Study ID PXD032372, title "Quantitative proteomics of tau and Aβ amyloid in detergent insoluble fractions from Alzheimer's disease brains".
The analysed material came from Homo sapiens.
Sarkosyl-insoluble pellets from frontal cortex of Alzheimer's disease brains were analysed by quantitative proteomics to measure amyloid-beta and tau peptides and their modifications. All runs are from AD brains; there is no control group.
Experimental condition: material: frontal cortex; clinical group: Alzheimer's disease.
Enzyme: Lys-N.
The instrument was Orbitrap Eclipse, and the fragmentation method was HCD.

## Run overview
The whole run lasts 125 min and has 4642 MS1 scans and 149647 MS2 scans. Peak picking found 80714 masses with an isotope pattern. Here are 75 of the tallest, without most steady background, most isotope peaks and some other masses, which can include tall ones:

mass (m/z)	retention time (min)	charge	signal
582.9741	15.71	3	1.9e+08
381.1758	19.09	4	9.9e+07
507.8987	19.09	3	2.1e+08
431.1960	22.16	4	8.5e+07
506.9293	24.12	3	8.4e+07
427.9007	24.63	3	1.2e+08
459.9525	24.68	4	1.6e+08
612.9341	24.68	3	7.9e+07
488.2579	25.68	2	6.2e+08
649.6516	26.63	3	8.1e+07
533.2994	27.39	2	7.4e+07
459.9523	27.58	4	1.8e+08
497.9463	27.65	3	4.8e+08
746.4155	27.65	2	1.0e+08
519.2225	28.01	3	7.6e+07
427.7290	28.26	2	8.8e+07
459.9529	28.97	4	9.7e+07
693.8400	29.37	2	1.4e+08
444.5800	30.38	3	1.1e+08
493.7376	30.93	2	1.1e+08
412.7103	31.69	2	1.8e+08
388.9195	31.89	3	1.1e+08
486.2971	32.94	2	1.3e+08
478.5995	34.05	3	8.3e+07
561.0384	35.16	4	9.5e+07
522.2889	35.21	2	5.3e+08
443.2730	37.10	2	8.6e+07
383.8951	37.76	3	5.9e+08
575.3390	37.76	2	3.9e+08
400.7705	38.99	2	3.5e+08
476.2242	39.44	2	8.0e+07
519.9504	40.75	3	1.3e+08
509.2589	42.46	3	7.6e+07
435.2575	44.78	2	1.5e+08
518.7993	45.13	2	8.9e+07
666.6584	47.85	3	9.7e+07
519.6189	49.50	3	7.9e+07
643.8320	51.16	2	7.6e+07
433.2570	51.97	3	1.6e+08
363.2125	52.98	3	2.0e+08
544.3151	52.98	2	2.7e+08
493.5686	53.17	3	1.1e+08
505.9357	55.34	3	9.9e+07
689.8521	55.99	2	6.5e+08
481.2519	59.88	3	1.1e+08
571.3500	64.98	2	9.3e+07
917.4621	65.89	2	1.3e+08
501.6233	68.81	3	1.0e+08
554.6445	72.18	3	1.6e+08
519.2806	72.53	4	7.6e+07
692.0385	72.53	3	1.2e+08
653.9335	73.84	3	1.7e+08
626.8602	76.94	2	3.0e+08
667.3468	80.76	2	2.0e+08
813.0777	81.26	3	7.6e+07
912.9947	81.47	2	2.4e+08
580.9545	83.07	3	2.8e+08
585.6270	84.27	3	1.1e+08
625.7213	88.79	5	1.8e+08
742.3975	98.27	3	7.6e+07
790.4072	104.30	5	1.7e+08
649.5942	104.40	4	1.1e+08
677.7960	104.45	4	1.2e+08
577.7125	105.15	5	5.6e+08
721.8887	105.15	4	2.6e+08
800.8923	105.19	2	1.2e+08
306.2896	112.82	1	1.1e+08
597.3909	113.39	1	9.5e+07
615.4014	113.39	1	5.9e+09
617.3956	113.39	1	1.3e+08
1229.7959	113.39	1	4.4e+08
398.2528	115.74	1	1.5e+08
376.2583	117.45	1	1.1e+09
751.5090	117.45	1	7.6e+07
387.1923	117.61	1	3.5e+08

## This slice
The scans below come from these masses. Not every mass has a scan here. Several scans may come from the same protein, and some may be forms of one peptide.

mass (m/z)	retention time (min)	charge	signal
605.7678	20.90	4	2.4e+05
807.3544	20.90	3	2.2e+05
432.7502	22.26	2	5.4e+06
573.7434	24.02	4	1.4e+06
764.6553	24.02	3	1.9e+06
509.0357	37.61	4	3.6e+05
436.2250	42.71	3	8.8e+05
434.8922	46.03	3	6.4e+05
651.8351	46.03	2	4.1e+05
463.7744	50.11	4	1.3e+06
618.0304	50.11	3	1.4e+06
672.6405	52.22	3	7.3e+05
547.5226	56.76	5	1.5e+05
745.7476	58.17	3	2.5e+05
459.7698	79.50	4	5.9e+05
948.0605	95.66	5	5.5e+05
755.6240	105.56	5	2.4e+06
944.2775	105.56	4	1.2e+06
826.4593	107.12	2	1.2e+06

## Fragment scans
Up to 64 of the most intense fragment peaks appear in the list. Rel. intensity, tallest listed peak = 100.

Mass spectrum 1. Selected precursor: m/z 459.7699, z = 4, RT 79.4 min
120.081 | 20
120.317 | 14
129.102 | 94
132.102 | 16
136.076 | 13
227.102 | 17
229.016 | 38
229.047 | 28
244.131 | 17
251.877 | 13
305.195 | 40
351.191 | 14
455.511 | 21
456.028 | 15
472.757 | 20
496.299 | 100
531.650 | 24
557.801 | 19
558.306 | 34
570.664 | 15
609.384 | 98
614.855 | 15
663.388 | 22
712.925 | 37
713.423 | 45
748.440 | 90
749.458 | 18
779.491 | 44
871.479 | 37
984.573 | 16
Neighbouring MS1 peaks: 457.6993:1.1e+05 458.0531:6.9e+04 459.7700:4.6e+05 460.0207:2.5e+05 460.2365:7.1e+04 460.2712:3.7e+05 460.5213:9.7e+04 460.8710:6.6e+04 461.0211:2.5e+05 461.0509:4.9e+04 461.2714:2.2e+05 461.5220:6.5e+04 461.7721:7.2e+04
Peak identities: y1 +L at 132.102, y4 +ARH at 496.299, y5 +L at 609.384, y5(2+) at 305.195, y7 +GL at 779.491, y13(2+) at 712.925, y14(2+) +A at 748.440, y15(3+) +P at 531.650, b2 +KD at 244.131, b9(2+) at 472.757, b11(2+) +IG at 557.801, b2-NH3 at 227.102, p-NH3(4+) at 455.511, imm. F at 120.081, y13(2+)+i at 713.423
Assignment: KDPASFRAAIGLLARHL
Conf.: high

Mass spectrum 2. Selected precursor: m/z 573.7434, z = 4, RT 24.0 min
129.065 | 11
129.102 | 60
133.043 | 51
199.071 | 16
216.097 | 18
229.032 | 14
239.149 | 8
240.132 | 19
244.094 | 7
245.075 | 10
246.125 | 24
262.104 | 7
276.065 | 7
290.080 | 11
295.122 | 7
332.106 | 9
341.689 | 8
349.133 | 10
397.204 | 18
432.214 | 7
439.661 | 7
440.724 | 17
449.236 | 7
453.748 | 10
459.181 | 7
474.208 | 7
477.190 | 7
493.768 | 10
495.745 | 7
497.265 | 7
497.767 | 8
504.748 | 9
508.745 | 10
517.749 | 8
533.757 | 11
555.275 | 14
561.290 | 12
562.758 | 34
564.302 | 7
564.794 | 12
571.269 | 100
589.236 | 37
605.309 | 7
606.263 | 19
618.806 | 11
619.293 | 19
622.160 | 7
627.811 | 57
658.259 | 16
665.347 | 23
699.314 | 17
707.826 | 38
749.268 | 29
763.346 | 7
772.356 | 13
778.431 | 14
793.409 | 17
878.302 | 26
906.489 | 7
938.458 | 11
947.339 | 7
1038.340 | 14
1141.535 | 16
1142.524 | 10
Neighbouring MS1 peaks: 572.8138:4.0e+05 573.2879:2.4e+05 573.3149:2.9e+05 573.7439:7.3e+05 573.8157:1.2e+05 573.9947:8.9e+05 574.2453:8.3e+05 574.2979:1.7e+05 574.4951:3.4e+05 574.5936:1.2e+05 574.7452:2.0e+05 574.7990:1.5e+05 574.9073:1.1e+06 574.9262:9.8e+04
Peak identities: y2 +QD at 262.104, y3 +S at 349.133, y4 +Q at 477.190, y11 at 1141.535, y11(2+) at 571.269, y12(2+) +L at 627.811, y13(2+) +C(cam) at 707.826, y14(2+) +E at 772.356, b4 at 474.208, b5 +D at 589.236, b5(2+) at 295.122, b6 +C(cam) at 749.268, b7 +E at 878.302, b7(2+) at 439.661, b8 +C(cam) at 1038.340, y2-H2O at 244.094, y2-NH3 at 245.075, y3-NH3 at 332.106, y4-H2O at 459.181, y10-H2O(2+) at 533.757, y11-NH3(2+) at 562.758, y12-H2O(2+) at 618.806, y12-NH3(2+) at 619.293, y13-NH3(2+) at 699.314, y14-H2O(2+) at 763.346, b2-H2O at 239.149, b2-NH3 at 240.132, int. QS at 216.097, int. C(cam)D at 276.065, int. C(cam)E at 290.080, imm. C(cam) at 133.043
Assignment: KQGC(cam)DC(cam)EC(cam)LGGGRISHQSQD
Conf.: fairly high

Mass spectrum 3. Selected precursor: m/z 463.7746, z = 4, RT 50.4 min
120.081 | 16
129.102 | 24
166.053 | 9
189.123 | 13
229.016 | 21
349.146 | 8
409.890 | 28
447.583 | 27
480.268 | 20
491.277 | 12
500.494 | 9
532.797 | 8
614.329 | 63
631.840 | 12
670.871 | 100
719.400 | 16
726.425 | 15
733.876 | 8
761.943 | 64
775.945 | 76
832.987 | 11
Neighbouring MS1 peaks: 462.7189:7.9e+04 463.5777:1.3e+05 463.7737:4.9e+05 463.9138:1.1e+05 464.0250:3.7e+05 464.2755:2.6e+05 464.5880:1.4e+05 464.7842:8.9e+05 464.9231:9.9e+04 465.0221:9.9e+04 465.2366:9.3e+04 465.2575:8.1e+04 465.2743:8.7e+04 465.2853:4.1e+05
Peak identities: y2 +VA at 189.123, b11(2+) at 614.329, b11(3+) at 409.890, b12(2+) +L at 670.871, b12(3+) at 447.583, b13(2+) +P at 719.400, b14(2+) +I at 775.945
Assignment: KVRTASGQRQDLPILVA
Conf.: fairly high

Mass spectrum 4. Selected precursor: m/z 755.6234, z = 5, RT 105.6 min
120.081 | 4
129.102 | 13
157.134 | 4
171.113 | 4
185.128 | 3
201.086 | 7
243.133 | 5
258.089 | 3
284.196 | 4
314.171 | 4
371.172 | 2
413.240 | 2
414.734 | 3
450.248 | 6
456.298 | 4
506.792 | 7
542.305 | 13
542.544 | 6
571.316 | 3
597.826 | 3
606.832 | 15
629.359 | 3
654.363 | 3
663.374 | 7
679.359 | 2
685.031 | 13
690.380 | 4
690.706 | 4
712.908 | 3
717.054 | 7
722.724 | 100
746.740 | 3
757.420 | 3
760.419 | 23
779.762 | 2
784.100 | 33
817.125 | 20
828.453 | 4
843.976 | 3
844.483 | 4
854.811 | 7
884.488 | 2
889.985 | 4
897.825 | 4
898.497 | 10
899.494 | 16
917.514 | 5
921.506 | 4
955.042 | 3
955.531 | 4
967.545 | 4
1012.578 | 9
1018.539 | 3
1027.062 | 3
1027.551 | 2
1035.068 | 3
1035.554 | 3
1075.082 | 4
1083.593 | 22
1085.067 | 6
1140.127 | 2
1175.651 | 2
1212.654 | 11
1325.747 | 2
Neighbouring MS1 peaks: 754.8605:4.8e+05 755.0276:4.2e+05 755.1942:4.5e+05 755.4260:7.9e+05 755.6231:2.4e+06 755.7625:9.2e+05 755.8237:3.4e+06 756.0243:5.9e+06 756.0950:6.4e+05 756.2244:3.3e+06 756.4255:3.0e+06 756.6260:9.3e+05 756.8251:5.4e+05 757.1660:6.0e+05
Peak identities: y4 at 456.298, y5 +D at 571.316, y16(2+) at 898.497, y17(2+) +L at 955.042, y18(2+) +C(cam) at 1035.068, y18(3+) at 690.380, y19(2+) +P at 1083.593, y19(3+) at 722.724, y20(2+) +L at 1140.127, y20(3+) at 760.419, y21(2+) +A at 1175.651, y21(3+) at 784.100, y22(3+) +V at 817.125, y23(3+) +L at 854.811, y24(3+) +E at 897.825, y25(3+) +A at 921.506, b7 at 629.359, b8 +Q at 757.420, b9 +A at 828.453, b9(2+) at 414.734, b10 +A at 899.494, b10(2+) at 450.248, b11 +L at 1012.578, b11(2+) at 506.792, b12(2+) +A at 542.305, b13 +E at 1212.654, b13(2+) at 606.832, b14 +L at 1325.747, b14(2+) at 663.374, b15(2+) +V at 712.908, y10-H2O at 1035.554, y16-NH3(2+) at 889.985, y19-NH3(2+) at 1075.082, b13-H2O(2+) at 597.826, b14-H2O(2+) at 654.363, b18-H2O(2+) at 844.483, int. AL-CO at 157.134, int. LG at 171.113, int. AL at 185.128, int. AE at 201.086, int. EL at 243.133, int. PC(cam) at 258.089, int. LVA at 284.196, int. LAE at 314.171, int. LPC(cam) at 371.172, int. AELV at 413.240, imm. F at 120.081
Assignment: KLGSGSVQAALAELVALPC(cam)LFTLQPRPSAARDAPRI
Conf.: fairly high

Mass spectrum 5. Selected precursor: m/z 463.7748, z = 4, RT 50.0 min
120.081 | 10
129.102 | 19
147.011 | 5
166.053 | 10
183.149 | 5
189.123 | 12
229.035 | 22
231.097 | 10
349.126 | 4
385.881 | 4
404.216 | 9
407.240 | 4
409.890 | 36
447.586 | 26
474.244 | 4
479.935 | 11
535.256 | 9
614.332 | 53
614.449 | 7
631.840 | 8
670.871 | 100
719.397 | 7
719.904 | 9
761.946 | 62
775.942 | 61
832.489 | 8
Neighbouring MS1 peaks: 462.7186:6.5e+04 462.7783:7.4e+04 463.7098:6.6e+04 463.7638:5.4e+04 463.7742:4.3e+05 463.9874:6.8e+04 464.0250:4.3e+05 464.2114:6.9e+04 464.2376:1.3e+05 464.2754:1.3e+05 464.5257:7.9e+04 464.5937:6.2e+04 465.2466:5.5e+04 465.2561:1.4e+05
Same precursor as scan 3 and at about the same time. Recurring here: that scan's b11(2+), b11(3+), b12(2+), b12(3+), b13(2+), b14(2+) and y2.
Peak identities: y2 +VA at 189.123, b11(2+) at 614.332, b11(3+) at 409.890, b12(2+) +L at 670.871, b12(3+) at 447.586, b13(2+) +P at 719.397, b13(3+) at 479.935, b14(2+) +I at 775.942, b15(2+) +L at 832.489, b13(2+)+i at 719.904
Assignment: KVRTASGQRQDLPILVA
Conf.: fairly high

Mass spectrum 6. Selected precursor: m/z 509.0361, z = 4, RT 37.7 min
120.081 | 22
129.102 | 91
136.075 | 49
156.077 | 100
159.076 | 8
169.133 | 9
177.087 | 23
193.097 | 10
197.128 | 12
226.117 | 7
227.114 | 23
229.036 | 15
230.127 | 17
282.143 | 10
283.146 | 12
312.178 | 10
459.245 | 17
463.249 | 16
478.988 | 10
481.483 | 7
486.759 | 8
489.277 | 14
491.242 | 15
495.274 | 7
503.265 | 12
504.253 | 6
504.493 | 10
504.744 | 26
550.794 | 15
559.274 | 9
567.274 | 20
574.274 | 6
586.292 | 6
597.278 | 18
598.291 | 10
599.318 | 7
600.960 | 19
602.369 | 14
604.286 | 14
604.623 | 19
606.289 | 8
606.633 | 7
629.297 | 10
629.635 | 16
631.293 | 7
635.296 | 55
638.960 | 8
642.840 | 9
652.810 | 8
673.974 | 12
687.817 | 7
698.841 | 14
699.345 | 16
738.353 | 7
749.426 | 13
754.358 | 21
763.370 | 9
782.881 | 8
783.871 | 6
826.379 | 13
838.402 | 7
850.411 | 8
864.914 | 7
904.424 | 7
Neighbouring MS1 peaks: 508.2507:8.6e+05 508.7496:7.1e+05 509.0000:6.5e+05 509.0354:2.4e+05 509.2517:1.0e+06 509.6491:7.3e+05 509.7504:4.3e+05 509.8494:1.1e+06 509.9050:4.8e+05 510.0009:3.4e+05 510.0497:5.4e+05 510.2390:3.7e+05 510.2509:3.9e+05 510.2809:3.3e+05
Peak identities: y4 at 489.277, y5 +L at 602.369, y6 +F at 749.426, b9(2+) at 486.759, b10(2+) +Q at 550.794, y1-H2O at 129.102, imm. F at 120.081
Assignment: KATSTRAQQQLAFLEGRK
Conf.: fairly high

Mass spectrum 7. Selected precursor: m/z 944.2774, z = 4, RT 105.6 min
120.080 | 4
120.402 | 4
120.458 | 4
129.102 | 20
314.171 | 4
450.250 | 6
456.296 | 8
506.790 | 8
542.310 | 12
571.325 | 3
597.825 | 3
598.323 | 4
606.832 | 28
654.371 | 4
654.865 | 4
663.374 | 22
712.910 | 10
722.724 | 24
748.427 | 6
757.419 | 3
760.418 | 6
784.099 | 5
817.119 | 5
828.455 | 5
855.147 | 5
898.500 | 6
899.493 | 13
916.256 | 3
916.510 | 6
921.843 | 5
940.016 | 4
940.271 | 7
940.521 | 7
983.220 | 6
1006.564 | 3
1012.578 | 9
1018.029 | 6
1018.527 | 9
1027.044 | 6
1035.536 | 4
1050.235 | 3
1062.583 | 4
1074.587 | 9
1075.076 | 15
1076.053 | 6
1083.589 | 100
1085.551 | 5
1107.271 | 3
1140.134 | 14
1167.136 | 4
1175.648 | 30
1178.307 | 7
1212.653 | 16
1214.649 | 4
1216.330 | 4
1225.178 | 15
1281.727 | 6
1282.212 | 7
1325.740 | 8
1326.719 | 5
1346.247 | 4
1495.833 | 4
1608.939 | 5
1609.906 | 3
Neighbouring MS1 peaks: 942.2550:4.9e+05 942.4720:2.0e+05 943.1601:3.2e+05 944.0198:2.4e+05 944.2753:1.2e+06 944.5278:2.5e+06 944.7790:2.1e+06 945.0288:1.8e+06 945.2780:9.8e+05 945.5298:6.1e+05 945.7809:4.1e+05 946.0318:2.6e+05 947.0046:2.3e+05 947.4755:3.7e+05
The same neutral mass as scan 4, at another charge and at about the same time. The peaks in common include scan 4's y16(2+), y19(2+), y19(3+), y20(2+), y20(3+), y21(2+), y21(3+) and y22(3+).
Peak identities: y4 at 456.296, y5 +D at 571.325, y16(2+) at 898.500, y19(2+) +PC(cam)L at 1083.589, y19(3+) at 722.724, y20(2+) +L at 1140.134, y20(3+) at 760.418, y21(2+) +A at 1175.648, y21(3+) at 784.099, y22(2+) +V at 1225.178, y22(3+) at 817.119, y23(2+) +L at 1281.727, y24(2+) +E at 1346.247, y28(3+) at 1006.564, y34(3+) at 1178.307, b8 at 757.419, b9 +A at 828.455, b10 +A at 899.493, b10(2+) at 450.250, b11 +L at 1012.578, b11(2+) at 506.790, b12(2+) +A at 542.310, b13 +E at 1212.653, b13(2+) at 606.832, b14 +L at 1325.740, b14(2+) at 663.374, b15(2+) +V at 712.910, b16 +A at 1495.833, b16(2+) at 748.427, b17 +L at 1608.939, y19-H2O(2+) at 1074.587, y19-NH3(2+) at 1075.076, y21-NH3(2+) at 1167.136, b13-H2O(2+) at 597.825, b13-NH3(2+) at 598.323, b14-H2O(2+) at 654.371, b14-NH3(2+) at 654.865, p-NH3(4+) at 940.016, int. LAE at 314.171, imm. F at 120.080, p-NH3(4+)+i at 940.271, p-NH3(4+)+2i at 940.521
Assignment: KLGSGSVQAALAELVALPC(cam)LFTLQPRPSAARDAPRI
Conf.: fairly high

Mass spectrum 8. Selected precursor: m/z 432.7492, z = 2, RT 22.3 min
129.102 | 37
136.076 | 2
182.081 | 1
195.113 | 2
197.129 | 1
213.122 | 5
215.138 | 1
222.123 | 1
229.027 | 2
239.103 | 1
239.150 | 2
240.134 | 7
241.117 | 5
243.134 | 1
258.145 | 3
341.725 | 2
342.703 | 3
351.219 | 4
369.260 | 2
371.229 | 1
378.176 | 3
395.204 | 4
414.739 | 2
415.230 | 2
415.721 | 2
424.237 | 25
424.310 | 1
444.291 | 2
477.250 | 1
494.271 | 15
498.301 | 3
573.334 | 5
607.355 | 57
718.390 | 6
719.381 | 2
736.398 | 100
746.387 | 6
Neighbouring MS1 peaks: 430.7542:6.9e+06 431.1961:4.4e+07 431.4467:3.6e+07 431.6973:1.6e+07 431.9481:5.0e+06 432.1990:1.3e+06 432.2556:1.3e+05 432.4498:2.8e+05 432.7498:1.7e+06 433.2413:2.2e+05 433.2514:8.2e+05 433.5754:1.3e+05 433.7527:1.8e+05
Peak identities: y1 +Y at 182.081, y2 +G at 239.103, y3 +R at 395.204, y4 +V at 494.271, y5 +I at 607.355, y6 +E at 736.398, b2 +KE at 258.145, b3 +I at 371.229, y3-NH3 at 378.176, y4-NH3 at 477.250, y6-H2O at 718.390, b2-H2O at 240.134, b2-NH3 at 241.117, p-NH3(2+) at 424.237, int. EI-CO at 215.138, int. EI at 243.134, int. IVR at 369.260, int. EIVR at 498.301, imm. Y at 136.076
Assignment: KEIVRGY
Conf.: high

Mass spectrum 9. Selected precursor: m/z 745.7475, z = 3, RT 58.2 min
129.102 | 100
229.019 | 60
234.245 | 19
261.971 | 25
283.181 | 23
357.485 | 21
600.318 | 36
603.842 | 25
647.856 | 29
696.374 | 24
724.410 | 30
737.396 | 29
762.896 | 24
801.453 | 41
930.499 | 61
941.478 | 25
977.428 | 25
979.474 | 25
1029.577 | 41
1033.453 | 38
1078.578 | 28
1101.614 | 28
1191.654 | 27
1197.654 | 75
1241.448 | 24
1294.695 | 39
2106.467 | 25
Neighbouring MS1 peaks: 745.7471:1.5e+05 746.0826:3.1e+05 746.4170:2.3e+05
Peak identities: y8 at 801.453, y9 +E at 930.499, y10 +V at 1029.577, y12 +PA at 1197.654, y13 +P at 1294.695, y13(2+) at 647.856, y14(2+) +P at 696.374, b2(2+) +KK at 129.102, b12(2+) at 603.842
Assignment: KKGTVLC(cam)GPPPAVENASLIGAR
Conf.: fairly high

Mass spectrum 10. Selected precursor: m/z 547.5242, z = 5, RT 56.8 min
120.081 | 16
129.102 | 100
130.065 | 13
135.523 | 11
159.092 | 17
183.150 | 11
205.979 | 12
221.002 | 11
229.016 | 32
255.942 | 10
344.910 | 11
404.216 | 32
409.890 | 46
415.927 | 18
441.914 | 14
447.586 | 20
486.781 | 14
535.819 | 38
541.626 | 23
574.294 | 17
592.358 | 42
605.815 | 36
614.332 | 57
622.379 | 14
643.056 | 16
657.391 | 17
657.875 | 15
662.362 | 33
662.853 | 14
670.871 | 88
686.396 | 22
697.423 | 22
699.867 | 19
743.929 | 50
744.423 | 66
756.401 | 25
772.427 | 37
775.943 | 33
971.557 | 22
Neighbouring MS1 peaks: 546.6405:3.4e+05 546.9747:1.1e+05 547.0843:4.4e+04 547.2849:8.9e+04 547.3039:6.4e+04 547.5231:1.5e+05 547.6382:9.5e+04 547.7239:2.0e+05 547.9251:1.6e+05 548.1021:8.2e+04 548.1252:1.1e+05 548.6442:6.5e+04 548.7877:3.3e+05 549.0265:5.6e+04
Against scan 5, the neutral mass is about 881.51 Da heavier. The peaks in common include scan 5's b11(2+), b11(3+), b12(2+), b12(3+) and b14(2+).
Peak identities: y6 at 657.391, y7 +D at 772.427, y9 +AK at 971.557, y10(2+) +V at 535.819, y11(2+) +L at 592.358, y13(2+) +PI at 697.423, b11(2+) at 614.332, b11(3+) at 409.890, b12(2+) +L at 670.871, b12(3+) at 447.586, b14(2+) +PI at 775.943, b11-NH3(2+) at 605.815, b12-NH3(2+) at 662.362
Assignment: KVRTASGQRQDLPILVAKDNVVRVA
Conf.: fairly high

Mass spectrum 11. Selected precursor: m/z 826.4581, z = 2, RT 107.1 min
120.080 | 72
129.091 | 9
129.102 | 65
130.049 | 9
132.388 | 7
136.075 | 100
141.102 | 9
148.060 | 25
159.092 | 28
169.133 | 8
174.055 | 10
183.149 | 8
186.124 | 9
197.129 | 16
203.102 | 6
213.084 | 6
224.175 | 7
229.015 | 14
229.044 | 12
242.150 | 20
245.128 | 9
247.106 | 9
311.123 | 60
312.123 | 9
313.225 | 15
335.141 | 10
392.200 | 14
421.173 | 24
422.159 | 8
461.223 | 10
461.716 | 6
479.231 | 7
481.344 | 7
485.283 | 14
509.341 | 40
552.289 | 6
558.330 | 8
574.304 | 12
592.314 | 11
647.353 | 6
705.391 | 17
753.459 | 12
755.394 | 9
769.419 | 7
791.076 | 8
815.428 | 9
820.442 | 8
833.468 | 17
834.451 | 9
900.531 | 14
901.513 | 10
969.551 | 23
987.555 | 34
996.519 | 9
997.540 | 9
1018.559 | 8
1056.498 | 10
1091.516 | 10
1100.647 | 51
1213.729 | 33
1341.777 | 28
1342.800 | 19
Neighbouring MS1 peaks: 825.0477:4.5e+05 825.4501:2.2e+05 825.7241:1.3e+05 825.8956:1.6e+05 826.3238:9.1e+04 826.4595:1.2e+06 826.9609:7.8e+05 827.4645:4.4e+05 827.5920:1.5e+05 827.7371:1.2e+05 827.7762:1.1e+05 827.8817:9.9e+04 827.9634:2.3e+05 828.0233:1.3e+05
Peak identities: y1 +E at 148.060, y2 +Y at 311.123, b3 +KLA at 313.225, b5 +PV at 509.341, b7 +PF at 753.459, b8 +F at 900.531, b9 +S at 987.555, b10 +L at 1100.647, b11 +L at 1213.729, b12 +Q at 1341.777, y1-H2O at 130.049, y3-H2O at 421.173, y3-NH3 at 422.159, b2-H2O at 224.175, b9-H2O at 969.551, b9-H2O(2+) at 485.283, int. PV-CO at 169.133, int. PV at 197.129, int. LQ at 242.150, int. PF at 245.128, int. PFFS at 479.231, int. PFFSL at 592.314, int. PFFSLL at 705.391, imm. F at 120.080, imm. Y at 136.075
Assignment: KLAPVPFFSLLQYE
Conf.: high

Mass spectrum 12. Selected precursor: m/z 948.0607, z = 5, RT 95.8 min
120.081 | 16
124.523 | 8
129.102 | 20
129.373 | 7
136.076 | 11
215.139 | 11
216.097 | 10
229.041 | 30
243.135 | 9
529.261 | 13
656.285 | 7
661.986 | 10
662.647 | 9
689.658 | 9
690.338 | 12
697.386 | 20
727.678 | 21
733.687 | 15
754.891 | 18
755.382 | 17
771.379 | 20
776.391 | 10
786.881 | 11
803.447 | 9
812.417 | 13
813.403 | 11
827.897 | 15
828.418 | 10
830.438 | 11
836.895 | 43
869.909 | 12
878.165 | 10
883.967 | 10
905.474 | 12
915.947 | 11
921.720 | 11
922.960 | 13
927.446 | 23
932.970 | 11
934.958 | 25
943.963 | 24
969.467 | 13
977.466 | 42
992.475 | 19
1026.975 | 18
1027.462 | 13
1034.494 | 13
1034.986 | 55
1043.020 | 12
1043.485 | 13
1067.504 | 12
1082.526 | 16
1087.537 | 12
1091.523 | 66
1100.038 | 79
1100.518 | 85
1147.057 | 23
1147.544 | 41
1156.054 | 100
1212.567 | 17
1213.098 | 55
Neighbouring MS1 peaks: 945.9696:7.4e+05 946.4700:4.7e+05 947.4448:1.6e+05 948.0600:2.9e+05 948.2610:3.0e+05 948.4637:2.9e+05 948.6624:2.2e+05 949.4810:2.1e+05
Peak identities: y5(3+) at 215.139, y11(2+) at 697.386, y12(2+) +D at 754.891, y13(2+) +D at 812.417, y14(2+) +D at 869.909, y16(2+) +TN at 977.466, y17(2+) +D at 1034.986, y18(2+) +L at 1091.523, y19(2+) +E at 1156.054, y20(2+) +I at 1212.567, b14(2+) at 836.895, b16(2+) +PV at 934.958, b17(2+) +D at 992.475, b17(3+) at 661.986, b19(2+) +TN at 1100.038, b19(3+) at 733.687, b20(3+) +L at 771.379, b21(2+) +I at 1213.098, y18-H2O(2+) at 1082.526, y19-H2O(2+) at 1147.057, b14-H2O(2+) at 827.897, b18-NH3(2+) at 1034.494, b20-H2O(2+) at 1147.544, int. TN at 216.097, int. IE at 243.135, imm. F at 120.081
Assignment: KEEPPHREVPENETPVDTNLIELDTNDDDIVFEDFARQRL isolated at M+1
Conf.: fairly high
Other candidates: KEEPPHREVPENETPVDTN(deam)LIELDTNDDDIVFEDFARQRL, very low
A deamidated peptide is hard to tell from a heavier isotope of the unmodified one.

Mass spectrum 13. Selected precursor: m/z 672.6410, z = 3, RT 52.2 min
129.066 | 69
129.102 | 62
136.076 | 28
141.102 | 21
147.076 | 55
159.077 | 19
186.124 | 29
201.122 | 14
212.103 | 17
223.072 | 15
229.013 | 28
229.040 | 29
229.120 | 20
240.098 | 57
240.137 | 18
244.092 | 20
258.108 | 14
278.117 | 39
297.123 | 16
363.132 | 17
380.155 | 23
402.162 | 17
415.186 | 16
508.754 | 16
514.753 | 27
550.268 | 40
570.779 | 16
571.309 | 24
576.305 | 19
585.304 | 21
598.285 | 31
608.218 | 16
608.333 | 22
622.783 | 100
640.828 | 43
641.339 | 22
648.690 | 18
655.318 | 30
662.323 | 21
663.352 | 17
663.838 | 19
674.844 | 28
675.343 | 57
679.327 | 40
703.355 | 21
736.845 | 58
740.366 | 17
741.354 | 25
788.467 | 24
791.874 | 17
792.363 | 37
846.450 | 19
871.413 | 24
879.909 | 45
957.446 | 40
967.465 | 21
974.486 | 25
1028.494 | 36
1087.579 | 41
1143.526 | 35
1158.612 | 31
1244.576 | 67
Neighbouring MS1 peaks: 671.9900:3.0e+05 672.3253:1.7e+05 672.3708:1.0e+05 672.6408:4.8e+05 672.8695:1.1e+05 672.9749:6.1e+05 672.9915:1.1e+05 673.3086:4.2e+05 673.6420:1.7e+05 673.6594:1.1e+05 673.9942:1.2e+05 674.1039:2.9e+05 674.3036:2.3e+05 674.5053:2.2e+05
Peak identities: y1 +Q at 147.076, y2 +M at 278.117, y8 at 957.446, y9 +A at 1028.494, y9(2+) at 514.753, y10 +D at 1143.526, y11 +T at 1244.576, y11(2+) at 622.783, y12(2+) +I at 679.327, y13(2+) +D at 736.845, y16(2+) +GTQ at 879.909, b2 +EQ at 258.108, y1-H2O at 129.066, y14-H2O(2+) at 791.874, b2-H2O at 240.098, b3-H2O at 297.123, b15-H2O(2+) at 792.363, int. GTQD at 402.162
Assignment: EQGTQDITDASERGLHMQ
Conf.: high

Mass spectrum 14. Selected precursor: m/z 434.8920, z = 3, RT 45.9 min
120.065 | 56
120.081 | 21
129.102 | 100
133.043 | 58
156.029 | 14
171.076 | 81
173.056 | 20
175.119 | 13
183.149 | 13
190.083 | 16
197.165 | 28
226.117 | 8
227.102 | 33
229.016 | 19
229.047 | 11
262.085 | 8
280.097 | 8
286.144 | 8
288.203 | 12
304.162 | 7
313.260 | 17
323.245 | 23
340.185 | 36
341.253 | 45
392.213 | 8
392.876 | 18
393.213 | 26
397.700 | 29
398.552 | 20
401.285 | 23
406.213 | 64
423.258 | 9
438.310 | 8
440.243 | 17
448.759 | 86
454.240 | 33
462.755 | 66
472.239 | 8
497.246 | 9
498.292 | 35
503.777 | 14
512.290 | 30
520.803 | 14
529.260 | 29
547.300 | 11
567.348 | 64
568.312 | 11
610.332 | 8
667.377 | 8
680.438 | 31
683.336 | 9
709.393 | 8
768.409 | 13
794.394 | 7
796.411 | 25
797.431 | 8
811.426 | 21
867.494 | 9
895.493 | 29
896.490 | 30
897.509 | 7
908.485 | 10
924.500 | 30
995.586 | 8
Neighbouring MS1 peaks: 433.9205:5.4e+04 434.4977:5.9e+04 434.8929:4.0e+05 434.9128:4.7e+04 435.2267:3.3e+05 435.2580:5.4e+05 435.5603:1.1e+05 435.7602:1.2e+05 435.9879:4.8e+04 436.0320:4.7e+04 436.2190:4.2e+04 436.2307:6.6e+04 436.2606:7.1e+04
Peak identities: y1 +T at 120.065, y2 +C(cam) at 280.097, b6 at 811.426, b6(2+) at 406.213, b7 +I at 924.500, b7(2+) at 462.755, b8(2+) +V at 512.290, y2-H2O at 262.085, b6-NH3 at 794.394, b6-NH3(2+) at 397.700, b7-NH3(2+) at 454.240, b8-NH3(2+) at 503.777, int. DRPQ at 497.246, imm. C(cam) at 133.043
Assignment: KWDRPQIVC(cam)T
Conf.: fairly high
Probably co-isolated: KVIPELNG [z=2] - y2 at 190.083, b3 at 341.253, b4 at 438.310, y5 at 529.260, b5 at 567.348, b6 at 680.438

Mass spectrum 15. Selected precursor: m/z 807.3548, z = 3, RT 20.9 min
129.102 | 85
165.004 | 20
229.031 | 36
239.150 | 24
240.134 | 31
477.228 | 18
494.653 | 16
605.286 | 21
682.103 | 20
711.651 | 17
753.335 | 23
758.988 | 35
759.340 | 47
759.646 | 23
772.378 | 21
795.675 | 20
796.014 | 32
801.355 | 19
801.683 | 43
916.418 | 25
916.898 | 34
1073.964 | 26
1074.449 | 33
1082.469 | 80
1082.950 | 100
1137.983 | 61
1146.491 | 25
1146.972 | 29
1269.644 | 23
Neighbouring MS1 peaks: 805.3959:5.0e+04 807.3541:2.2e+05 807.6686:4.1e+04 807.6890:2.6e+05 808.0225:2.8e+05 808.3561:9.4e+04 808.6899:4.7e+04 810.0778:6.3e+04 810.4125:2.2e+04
Compared with scan 2, this peptide measures about 128.10 Da heavier. Moved by the same mass: that scan's y3 to 477.228 (y4 here), y4 to 605.286 (y5 here), y11 to 1269.644 (y12 here).
Peak identities: y4 at 477.228, y5 +Q at 605.286, y12 at 1269.644, y16(2+) at 916.418, y19(2+) +GC(cam)D at 1082.469, y20(2+) +Q at 1146.491, y1-H2O at 129.102, y19-NH3(2+) at 1073.964, y20-NH3(2+) at 1137.983, b2-H2O at 239.150, b2-NH3 at 240.134, p-H2O(3+) at 801.355, p-NH3(3+) at 801.683
Assignment: KQGC(cam)DC(cam)EC(cam)LGGGRISHQSQDK
Conf.: fairly high

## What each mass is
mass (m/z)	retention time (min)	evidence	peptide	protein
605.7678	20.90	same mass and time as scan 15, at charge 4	KQGC(cam)DC(cam)EC(cam)LGGGRISHQSQDK	PHPT1
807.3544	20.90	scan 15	KQGC(cam)DC(cam)EC(cam)LGGGRISHQSQDK	PHPT1
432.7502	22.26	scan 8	KEIVRGY	PHPT1
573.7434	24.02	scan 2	KQGC(cam)DC(cam)EC(cam)LGGGRISHQSQD	PHPT1
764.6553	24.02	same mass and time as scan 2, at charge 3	KQGC(cam)DC(cam)EC(cam)LGGGRISHQSQD	PHPT1
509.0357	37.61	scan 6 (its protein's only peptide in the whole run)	KATSTRAQQQLAFLEGRK	CC2D1A (rests on one peptide)
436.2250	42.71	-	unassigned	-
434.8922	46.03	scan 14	KWDRPQIVC(cam)T	NCAN
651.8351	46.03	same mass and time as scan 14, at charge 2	KWDRPQIVC(cam)T	NCAN
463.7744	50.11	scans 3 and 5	KVRTASGQRQDLPILVA	NCAN
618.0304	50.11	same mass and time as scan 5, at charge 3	KVRTASGQRQDLPILVA	NCAN
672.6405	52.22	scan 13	EQGTQDITDASERGLHMQ	NCAN
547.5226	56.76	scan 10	KVRTASGQRQDLPILVAKDNVVRVA	NCAN
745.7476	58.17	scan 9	KKGTVLC(cam)GPPPAVENASLIGAR	NCAN
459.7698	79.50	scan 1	KDPASFRAAIGLLARHL	APRT
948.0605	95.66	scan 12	KEEPPHREVPENETPVDTNLIELDTNDDDIVFEDFARQRL isolated at M+1	ARRB1
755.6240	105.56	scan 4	KLGSGSVQAALAELVALPC(cam)LFTLQPRPSAARDAPRI	NCAN
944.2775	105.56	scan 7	KLGSGSVQAALAELVALPC(cam)LFTLQPRPSAARDAPRI	NCAN
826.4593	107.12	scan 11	KLAPVPFFSLLQYE	APRT

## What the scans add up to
- Scans 1 and 11: 2 peptides of Adenine phosphoribosyltransferase (APRT, P07741). These scans cover residues 34-50 and 167-180 of its 180 residues.
- Scans 2, 8 and 15: 3 peptides of 14 kDa phosphohistidine phosphatase (PHPT1, Q9NRX4). These scans cover residues 41-47 and 66-86 of its 125 residues.
- Scans 3, 4, 5, 7, 9, 10, 13 and 14: 6 peptides of Neurocan core protein (NCAN, O14594). These scans cover residues 23-76, 80-104, 1209-1230 and 1263-1272 of its 1321 residues.